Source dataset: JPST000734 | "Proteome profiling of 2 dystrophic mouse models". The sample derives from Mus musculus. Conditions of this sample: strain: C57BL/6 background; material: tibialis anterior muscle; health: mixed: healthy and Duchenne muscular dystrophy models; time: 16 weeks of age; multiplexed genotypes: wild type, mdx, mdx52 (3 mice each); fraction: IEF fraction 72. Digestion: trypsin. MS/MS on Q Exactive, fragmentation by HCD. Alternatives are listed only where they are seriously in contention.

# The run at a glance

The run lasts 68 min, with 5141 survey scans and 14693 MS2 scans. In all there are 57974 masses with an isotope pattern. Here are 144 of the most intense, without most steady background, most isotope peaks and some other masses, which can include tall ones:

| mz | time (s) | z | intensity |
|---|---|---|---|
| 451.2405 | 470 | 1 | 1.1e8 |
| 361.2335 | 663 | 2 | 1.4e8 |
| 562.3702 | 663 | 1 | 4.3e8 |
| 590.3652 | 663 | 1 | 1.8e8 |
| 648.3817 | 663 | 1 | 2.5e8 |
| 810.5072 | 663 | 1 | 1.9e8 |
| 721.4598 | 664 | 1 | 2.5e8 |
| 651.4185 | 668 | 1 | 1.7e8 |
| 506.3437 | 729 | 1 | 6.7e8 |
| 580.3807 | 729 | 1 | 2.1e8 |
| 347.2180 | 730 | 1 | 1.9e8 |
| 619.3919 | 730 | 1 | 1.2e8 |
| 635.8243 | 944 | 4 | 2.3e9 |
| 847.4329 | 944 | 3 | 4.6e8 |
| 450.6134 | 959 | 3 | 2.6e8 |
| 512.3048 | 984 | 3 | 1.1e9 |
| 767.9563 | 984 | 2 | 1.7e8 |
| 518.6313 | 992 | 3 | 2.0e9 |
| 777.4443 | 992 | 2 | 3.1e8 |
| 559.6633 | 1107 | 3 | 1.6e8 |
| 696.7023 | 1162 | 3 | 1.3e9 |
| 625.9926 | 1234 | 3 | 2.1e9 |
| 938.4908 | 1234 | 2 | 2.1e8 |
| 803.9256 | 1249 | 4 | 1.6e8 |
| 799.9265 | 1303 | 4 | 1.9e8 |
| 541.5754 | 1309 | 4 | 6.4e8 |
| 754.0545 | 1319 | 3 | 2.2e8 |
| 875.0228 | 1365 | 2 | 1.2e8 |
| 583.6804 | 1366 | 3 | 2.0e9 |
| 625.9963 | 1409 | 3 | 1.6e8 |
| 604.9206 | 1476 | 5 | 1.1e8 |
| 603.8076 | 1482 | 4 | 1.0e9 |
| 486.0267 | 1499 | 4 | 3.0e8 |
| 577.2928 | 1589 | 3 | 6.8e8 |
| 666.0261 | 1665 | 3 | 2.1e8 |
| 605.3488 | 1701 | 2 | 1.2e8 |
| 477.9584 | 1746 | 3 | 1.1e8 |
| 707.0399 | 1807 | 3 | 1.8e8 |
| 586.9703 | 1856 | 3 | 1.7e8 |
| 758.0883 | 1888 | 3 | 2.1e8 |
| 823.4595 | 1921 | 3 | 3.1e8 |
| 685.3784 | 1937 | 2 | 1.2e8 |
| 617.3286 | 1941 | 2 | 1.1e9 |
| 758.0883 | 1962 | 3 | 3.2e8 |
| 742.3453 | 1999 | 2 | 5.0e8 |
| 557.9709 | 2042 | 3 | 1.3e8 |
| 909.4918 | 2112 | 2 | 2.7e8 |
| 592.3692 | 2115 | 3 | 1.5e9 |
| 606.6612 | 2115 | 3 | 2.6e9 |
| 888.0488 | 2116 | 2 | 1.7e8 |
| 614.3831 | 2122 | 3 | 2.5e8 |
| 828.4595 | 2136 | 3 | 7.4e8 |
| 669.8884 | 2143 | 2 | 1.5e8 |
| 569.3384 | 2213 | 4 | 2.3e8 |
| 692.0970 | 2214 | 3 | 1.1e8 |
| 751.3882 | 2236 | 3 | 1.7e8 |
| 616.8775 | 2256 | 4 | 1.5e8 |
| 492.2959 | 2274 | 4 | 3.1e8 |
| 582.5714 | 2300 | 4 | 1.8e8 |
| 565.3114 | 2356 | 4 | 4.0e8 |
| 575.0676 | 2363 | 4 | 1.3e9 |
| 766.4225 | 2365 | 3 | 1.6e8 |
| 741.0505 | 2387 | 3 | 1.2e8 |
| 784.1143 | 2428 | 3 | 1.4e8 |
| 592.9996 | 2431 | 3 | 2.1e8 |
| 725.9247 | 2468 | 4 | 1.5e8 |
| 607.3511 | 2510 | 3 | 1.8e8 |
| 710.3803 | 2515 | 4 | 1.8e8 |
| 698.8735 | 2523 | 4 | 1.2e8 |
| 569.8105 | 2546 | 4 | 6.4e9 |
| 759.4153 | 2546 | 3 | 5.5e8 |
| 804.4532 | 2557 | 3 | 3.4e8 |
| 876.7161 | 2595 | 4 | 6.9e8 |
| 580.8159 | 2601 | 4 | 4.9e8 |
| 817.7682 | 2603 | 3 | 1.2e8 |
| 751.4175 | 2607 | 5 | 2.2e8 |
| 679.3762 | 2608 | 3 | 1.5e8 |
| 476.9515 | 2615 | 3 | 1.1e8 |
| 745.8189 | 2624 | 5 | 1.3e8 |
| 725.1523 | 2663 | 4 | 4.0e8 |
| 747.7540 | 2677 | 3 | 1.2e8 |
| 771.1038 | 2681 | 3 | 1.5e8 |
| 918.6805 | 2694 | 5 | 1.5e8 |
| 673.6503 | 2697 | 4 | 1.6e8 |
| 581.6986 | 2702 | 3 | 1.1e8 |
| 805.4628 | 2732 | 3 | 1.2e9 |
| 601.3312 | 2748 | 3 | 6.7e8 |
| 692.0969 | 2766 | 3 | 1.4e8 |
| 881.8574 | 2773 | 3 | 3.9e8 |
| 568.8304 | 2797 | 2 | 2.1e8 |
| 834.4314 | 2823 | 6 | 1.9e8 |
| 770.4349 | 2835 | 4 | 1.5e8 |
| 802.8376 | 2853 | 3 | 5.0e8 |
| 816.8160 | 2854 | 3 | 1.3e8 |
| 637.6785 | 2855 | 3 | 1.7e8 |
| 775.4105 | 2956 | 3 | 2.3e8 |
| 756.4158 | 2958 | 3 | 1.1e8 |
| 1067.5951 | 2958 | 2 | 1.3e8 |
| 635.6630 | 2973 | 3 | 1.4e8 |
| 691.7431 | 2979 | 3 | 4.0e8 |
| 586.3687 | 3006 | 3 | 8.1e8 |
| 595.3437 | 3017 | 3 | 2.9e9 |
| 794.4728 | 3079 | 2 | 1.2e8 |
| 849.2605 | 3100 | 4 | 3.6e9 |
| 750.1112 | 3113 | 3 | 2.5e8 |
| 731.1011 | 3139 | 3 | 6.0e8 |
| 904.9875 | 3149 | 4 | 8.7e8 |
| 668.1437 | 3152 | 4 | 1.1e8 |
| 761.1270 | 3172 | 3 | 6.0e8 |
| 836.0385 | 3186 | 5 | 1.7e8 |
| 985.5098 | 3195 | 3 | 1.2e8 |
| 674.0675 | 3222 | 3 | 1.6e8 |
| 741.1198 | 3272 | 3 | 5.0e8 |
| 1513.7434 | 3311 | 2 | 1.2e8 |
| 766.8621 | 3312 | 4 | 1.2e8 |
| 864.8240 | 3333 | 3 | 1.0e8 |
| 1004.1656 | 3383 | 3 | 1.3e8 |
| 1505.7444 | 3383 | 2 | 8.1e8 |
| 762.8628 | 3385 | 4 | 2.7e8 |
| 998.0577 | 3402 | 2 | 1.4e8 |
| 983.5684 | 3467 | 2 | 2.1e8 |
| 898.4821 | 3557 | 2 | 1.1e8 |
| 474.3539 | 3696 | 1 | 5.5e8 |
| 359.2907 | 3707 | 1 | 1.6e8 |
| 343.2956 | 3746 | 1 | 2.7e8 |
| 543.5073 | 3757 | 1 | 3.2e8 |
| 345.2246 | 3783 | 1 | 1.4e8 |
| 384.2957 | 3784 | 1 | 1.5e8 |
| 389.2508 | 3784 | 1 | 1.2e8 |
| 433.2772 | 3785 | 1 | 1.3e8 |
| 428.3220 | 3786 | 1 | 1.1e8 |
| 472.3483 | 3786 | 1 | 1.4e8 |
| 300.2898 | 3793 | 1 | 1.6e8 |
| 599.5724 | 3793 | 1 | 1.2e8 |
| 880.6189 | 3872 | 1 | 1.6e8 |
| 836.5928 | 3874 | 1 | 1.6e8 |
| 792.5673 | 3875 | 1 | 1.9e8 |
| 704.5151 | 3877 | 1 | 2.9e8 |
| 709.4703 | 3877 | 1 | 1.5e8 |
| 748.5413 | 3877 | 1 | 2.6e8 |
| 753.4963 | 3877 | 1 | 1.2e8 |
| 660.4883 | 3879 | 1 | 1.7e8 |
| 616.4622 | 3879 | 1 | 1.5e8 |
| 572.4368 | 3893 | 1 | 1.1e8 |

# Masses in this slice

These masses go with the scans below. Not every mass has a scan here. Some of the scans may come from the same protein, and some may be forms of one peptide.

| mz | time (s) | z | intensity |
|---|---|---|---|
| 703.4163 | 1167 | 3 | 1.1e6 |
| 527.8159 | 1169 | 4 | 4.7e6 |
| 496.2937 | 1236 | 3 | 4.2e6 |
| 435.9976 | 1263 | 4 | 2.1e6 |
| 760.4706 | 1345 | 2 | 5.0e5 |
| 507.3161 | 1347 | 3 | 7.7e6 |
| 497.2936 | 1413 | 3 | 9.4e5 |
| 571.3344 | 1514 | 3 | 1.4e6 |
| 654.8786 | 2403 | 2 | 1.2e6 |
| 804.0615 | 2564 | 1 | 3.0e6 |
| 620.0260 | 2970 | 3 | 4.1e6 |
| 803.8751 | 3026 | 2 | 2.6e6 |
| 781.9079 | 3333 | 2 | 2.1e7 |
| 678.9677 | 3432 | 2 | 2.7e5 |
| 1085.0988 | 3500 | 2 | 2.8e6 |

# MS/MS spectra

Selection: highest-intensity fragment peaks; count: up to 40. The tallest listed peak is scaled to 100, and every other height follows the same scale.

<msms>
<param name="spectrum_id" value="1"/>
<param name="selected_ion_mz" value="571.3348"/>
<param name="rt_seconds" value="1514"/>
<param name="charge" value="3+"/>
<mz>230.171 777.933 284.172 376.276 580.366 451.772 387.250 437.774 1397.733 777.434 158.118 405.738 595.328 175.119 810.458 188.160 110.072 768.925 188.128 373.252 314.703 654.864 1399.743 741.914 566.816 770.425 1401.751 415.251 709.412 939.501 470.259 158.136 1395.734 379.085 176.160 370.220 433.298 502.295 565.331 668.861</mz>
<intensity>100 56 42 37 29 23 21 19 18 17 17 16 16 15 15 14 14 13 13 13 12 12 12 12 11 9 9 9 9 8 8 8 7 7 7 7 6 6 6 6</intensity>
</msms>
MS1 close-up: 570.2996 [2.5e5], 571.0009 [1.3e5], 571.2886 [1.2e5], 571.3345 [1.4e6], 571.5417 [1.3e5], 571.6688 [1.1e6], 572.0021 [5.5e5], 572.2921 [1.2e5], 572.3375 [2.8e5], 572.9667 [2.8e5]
Putative peptide: (tmt)-GK(tmt)EETEGFK(tmt) (prob. 0.99)
Protein: Parafibromin (Cdc73, Q8JZM7)
Marked peaks: 230.171 intact tag, 376.276 y1, 580.366 y3, 451.772 b4++, 387.250 b3++, 595.328 b7++, 810.458 y5, 566.816 b6++, 709.412 y4, 939.501 y6, 502.295 b5++, 565.331 precursor-H2O+++, 668.861 b8++

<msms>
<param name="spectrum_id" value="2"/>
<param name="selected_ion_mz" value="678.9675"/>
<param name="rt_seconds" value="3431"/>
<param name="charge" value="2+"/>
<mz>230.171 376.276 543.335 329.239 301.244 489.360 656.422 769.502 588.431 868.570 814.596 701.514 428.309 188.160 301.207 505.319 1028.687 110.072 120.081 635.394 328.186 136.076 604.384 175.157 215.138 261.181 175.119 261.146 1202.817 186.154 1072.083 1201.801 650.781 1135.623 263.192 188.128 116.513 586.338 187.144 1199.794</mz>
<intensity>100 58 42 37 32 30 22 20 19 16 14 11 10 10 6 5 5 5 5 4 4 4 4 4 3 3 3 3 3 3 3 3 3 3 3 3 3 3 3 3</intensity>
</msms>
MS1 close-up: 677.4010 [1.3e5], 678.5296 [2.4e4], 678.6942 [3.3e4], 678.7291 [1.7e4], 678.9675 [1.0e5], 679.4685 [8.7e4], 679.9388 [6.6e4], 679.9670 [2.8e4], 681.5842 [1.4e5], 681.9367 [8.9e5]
Putative peptide: (tmt)-VVDLLVIK(tmt) (prob. 0.99)
Protein: NADH dehydrogenase [ubiquinone] 1 alpha subcomplex subunit 6 (Ndufa6, Q9CQZ5)
Marked peaks: 230.171 intact tag, 376.276 y1, 543.335 b3, 329.239 b1, 301.244 a1, 489.360 y2, 656.422 b4, 769.502 b5, 588.431 y3, 868.570 b6, 814.596 y5, 701.514 y4, 428.309 b2, 1028.687 y7, 328.186 internal VDL

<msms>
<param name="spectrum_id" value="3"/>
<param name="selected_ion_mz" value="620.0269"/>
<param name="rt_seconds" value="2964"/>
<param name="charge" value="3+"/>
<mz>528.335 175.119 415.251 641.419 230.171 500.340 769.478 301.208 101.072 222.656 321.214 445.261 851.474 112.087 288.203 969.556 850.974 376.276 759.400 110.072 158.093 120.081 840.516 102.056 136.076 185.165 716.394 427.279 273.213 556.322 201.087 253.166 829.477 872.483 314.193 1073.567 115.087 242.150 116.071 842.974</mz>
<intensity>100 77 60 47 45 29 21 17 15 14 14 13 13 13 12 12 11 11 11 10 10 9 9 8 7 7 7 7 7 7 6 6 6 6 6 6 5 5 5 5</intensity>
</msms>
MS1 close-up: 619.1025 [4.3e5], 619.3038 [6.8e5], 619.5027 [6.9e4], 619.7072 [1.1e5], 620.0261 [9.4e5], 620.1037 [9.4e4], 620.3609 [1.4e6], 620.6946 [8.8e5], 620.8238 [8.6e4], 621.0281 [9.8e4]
Putative peptide: (tmt)-AGGLLW(diox)LRAAGAERR (prob. 0.35)
Protein: 2-oxoisovalerate dehydrogenase subunit beta, mitochondrial (Bckdhb, Q6P3A8), if the peptide is right
Marked peaks: 528.335 b4, 175.119 y1, 415.251 b3, 641.419 b5, 230.171 intact tag, 500.340 a4, 301.208 b1, 112.087 Imm-R-NH3, 158.093 y1-NH3, 102.056 Imm-E, 273.213 a1, 201.087 internal AE, 314.193 y2-NH3

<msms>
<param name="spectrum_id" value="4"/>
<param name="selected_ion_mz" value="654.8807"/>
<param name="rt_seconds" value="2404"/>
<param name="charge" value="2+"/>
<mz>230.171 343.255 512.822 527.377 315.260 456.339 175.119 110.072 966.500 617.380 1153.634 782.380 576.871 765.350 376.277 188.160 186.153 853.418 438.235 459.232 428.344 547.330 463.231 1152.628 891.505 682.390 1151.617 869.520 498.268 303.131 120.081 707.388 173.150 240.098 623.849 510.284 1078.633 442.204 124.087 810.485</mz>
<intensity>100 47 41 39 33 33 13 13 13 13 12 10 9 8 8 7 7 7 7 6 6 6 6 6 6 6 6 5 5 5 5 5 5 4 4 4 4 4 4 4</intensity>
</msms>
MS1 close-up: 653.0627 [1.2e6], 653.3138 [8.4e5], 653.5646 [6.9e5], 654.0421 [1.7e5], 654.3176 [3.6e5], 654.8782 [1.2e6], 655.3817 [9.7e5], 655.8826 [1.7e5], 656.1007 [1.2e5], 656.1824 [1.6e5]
Putative peptide: (tmt)-LIAFW(diox)LER (prob. 0.85)
Protein: Motile sperm domain-containing protein 2 (Mospd2, Q9CWP6)
Marked peaks: 230.171 intact tag, 343.255 b1, 527.377 b3, 315.260 a1, 456.339 b2, 175.119 y1, 966.500 y7, 782.380 y5, 765.350 y5-NH3, 853.418 y6, 428.344 a2, 120.081 Imm-F

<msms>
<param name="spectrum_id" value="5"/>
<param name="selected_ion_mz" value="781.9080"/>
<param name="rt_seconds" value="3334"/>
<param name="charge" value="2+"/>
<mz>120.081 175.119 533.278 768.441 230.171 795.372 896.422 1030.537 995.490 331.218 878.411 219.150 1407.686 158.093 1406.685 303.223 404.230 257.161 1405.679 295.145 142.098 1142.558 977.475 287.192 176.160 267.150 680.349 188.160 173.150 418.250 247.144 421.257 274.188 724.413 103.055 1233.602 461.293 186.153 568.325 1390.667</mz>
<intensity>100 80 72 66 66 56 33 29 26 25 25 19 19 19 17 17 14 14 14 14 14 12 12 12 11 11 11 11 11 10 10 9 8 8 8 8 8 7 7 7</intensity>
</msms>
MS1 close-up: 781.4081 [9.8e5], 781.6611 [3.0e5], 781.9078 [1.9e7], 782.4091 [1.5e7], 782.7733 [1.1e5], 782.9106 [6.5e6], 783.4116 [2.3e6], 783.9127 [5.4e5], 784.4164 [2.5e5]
Putative peptide: (tmt)-TSDFDTVFFVR (prob. 0.99)
Protein: Myosin-binding protein C, fast-type (Mybpc2, Q5XKE0)
Marked peaks: 120.081 Imm-F, 175.119 y1, 533.278 b3, 768.441 y6, 230.171 intact tag, 795.372 b5, 896.422 b6, 1030.537 y8, 995.490 b7, 331.218 b1, 878.411 b6-H2O, 219.150 internal VF-CO, 158.093 y1-NH3, 303.223 a1, 404.230 y3-NH3, 257.161 y2-NH3, 295.145 internal FF, 1142.558 b8, 977.475 b7-H2O, 267.150 internal FF-CO, 680.349 b4, 418.250 b2, 247.144 internal VF, 421.257 y3, 274.188 y2, 568.325 y4

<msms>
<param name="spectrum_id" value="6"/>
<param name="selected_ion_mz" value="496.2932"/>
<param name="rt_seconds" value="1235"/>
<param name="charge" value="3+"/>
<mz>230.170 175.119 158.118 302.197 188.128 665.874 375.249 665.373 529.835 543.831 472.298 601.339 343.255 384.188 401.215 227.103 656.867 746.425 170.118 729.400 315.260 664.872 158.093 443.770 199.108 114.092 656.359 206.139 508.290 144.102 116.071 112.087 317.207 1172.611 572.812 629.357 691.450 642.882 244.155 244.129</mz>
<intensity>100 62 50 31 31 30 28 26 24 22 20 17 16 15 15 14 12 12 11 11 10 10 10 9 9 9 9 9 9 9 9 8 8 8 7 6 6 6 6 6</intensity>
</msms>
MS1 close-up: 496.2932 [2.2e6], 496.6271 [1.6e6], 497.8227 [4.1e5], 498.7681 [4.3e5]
Putative peptide: (tmt)-LEEQK(tmt)PER (prob. 0.99)
Protein: Translationally-controlled tumor protein (Tpt1, P63028)
Marked peaks: 230.170 intact tag, 175.119 y1, 543.831 b5++, 472.298 b2, 601.339 b3, 343.255 b1, 384.188 y3-NH3, 401.215 y3, 729.400 b4, 315.260 a1, 158.093 y1-NH3, 443.770 y5++, 508.290 y6++, 112.087 Imm-R-NH3, 572.812 y7++

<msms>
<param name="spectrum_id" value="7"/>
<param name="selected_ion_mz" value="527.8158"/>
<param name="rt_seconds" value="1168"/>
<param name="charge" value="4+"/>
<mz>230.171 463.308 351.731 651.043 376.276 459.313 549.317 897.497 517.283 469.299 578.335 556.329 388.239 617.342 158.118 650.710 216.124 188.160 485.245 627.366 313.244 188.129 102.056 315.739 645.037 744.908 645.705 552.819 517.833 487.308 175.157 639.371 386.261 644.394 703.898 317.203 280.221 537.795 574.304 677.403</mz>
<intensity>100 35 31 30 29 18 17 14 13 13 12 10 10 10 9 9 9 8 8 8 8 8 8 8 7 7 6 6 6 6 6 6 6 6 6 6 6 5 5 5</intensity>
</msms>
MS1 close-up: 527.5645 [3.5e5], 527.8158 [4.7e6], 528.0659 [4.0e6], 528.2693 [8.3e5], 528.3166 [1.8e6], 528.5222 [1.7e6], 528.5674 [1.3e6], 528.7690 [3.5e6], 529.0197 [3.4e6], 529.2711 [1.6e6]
Putative peptide: (tmt)-K(tmt)DENEK(tmt)VDSK(tmt) (prob. 0.99)
Protein: Motile sperm domain-containing protein 2 (Mospd2, Q9CWP6)
Marked peaks: 230.171 intact tag, 463.308 y2, 351.731 b2++, 376.276 y1, 549.317 b8+++, 578.335 y3, 102.056 Imm-E, 517.833 y5++, 639.371 y7++, 703.898 y8++, 537.795 b5++, 677.403 y4

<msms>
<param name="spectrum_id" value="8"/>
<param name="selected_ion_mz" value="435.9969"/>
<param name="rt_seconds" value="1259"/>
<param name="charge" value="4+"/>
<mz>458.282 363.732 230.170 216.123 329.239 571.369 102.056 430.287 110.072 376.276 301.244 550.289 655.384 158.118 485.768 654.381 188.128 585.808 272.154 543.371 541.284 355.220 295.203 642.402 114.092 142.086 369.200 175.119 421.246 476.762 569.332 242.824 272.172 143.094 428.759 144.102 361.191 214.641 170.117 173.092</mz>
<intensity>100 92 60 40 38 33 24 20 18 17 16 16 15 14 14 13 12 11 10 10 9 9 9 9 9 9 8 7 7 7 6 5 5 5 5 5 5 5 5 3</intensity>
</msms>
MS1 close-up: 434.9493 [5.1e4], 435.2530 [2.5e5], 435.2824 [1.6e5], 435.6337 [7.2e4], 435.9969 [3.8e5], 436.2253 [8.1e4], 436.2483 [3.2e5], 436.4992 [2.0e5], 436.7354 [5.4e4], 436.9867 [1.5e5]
Putative peptide: (tmt)-VELAEEDHGRK(tmt) (prob. 0.99)
Protein: Serine/threonine-protein kinase WNK2 (Wnk2, Q3UH66)
Marked peaks: 458.282 b2, 363.732 y4++, 230.170 intact tag, 329.239 b1, 571.369 b3, 102.056 Imm-E, 430.287 a2, 110.072 Imm-H, 376.276 y1, 301.244 a1, 550.289 y7++, 485.768 y6++, 585.808 y8++, 543.371 a3, 541.284 y7-H2O++, 355.220 y4-NH3++, 295.203 y3++, 642.402 b4, 421.246 y5++, 476.762 y6-H2O++, 242.824 y4+++

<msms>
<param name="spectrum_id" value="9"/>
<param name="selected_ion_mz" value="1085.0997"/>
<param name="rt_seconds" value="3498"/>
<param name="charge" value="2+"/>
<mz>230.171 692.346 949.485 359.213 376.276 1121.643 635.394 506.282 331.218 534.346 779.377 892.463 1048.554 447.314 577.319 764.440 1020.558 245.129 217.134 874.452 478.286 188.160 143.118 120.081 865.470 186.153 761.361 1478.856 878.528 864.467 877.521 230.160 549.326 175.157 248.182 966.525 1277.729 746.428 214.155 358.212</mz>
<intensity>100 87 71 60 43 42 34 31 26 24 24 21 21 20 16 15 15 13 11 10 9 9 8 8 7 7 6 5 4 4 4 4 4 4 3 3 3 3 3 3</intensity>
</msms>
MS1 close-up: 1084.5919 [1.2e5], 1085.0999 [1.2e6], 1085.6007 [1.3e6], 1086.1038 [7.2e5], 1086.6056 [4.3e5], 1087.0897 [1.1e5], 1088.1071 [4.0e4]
Putative peptide: (tmt)-EFADSLGVPFLETSAK(tmt) (prob. 0.99)
Protein: Ras-related protein Rab-1B (Rab1b, Q9D1G1)
Marked peaks: 230.171 intact tag, 692.346 b4, 949.485 b7, 359.213 b1, 376.276 y1, 1121.643 y8, 635.394 y4, 506.282 b2, 331.218 a1, 534.346 y3, 779.377 b5, 892.463 b6, 1048.554 b8, 447.314 y2, 577.319 b3, 764.440 y5, 1020.558 a8, 245.129 internal PF, 217.134 internal PF-CO, 874.452 b6-H2O, 478.286 a2, 120.081 Imm-F, 878.528 y6 isotope, 864.467 a6, 877.521 y6, 549.326 a3, 1277.729 y10, 746.428 y5-H2O, 358.212 internal PFL

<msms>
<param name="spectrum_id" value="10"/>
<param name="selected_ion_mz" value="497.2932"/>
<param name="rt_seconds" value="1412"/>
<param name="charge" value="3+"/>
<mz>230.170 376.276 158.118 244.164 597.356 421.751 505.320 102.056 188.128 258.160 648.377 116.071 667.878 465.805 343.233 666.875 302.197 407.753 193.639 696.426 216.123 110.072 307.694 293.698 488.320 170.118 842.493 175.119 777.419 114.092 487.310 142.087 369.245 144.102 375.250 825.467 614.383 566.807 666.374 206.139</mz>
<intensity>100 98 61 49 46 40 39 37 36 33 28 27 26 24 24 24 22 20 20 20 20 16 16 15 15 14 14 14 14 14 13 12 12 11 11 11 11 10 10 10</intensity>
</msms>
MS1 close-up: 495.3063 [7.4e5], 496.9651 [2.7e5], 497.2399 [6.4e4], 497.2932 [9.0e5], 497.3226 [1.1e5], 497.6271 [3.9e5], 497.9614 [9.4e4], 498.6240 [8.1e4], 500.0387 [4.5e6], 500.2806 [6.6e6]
Putative peptide: (tmt)-REVVEE(me)EK(tmt) (prob. 0.90)
Protein: Myosin-binding protein C, fast-type (Mybpc2, Q5XKE0)
Marked peaks: 230.170 intact tag, 376.276 y1, 597.356 b3-NH3, 421.751 b5++, 505.320 y2, 102.056 Imm-E, 258.160 b2++, 648.377 y3, 193.639 b1++, 696.426 b4-NH3, 307.694 b3++, 842.493 b5, 777.419 y4, 487.310 y2-H2O, 825.467 b5-NH3, 614.383 b3

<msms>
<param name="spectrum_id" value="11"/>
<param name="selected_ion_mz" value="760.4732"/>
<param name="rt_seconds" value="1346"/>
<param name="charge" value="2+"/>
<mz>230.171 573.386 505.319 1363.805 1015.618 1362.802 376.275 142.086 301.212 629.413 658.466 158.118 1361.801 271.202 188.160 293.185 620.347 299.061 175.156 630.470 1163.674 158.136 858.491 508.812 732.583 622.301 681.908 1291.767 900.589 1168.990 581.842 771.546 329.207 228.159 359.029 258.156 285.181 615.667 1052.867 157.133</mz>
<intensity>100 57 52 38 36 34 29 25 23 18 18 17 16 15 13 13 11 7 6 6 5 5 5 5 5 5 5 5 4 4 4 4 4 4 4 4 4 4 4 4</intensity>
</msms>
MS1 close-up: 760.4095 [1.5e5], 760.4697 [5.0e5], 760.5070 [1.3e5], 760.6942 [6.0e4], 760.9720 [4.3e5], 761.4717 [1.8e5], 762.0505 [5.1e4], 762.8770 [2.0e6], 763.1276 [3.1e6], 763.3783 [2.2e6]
Putative peptide: (tmt)-AK(tmt)IEDEK(tmt) (prob. 0.99)
Protein: Nucleosome assembly protein 1-like 1 (Nap1l1, P28656)
Marked peaks: 230.171 intact tag, 505.319 y2, 1015.618 b5, 376.275 y1, 301.212 b1, 658.466 b2, 620.347 y3, 630.470 a2, 900.589 b4, 771.546 b3

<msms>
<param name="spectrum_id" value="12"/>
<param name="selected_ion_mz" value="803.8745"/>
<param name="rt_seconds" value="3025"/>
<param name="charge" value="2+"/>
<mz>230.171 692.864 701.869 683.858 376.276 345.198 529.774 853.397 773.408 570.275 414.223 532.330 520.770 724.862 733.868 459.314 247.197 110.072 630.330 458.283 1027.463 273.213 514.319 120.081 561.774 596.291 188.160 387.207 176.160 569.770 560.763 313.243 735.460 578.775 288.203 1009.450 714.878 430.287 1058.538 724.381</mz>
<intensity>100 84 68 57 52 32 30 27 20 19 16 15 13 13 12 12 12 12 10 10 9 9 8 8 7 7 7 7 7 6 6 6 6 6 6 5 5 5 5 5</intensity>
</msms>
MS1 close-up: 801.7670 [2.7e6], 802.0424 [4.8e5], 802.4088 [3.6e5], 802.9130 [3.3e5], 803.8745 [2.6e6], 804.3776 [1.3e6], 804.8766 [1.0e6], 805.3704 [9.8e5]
Putative peptide: no reliable match

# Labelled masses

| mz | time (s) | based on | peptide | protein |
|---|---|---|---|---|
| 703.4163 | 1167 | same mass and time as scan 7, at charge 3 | (tmt)-K(tmt)DENEK(tmt)VDSK(tmt) | Mospd2 |
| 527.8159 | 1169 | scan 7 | (tmt)-K(tmt)DENEK(tmt)VDSK(tmt) | Mospd2 |
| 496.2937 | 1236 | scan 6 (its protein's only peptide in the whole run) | (tmt)-LEEQK(tmt)PER | Tpt1 (rests on one peptide) |
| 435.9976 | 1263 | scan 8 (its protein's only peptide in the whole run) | (tmt)-VELAEEDHGRK(tmt) | Wnk2 (rests on one peptide) |
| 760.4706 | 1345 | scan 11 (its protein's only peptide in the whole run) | (tmt)-AK(tmt)IEDEK(tmt) | Nap1l1 (rests on one peptide) |
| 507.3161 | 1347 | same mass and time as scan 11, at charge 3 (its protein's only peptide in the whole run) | (tmt)-AK(tmt)IEDEK(tmt) | Nap1l1 (rests on one peptide) |
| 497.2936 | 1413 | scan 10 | (tmt)-REVVEE(me)EK(tmt) | Mybpc2 |
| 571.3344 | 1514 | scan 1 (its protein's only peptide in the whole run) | (tmt)-GK(tmt)EETEGFK(tmt) | Cdc73 (rests on one peptide) |
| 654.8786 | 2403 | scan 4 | (tmt)-LIAFW(diox)LER | Mospd2 |
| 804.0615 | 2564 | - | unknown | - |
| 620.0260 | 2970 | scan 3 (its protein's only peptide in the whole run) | (tmt)-AGGLLW(diox)LRAAGAERR (only a guess) | Bckdhb, if the peptide is right (rests on one peptide) |
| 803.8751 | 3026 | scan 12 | unknown | - |
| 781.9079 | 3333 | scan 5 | (tmt)-TSDFDTVFFVR | Mybpc2 |
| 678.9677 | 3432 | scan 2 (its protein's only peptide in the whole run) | (tmt)-VVDLLVIK(tmt) | Ndufa6 (rests on one peptide) |
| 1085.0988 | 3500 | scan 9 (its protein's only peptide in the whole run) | (tmt)-EFADSLGVPFLETSAK(tmt) | Rab1b (rests on one peptide) |

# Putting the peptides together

- Scans 4 and 7: 2 peptides of Motile sperm domain-containing protein 2 (Mospd2, Q9CWP6). These scans cover residues 128-135 and 303-312 of its 518 residues.
- Scans 5 and 10: 2 peptides of Myosin-binding protein C, fast-type (Mybpc2, Q5XKE0). These scans cover residues 187-194 and 885-895 of its 1136 residues.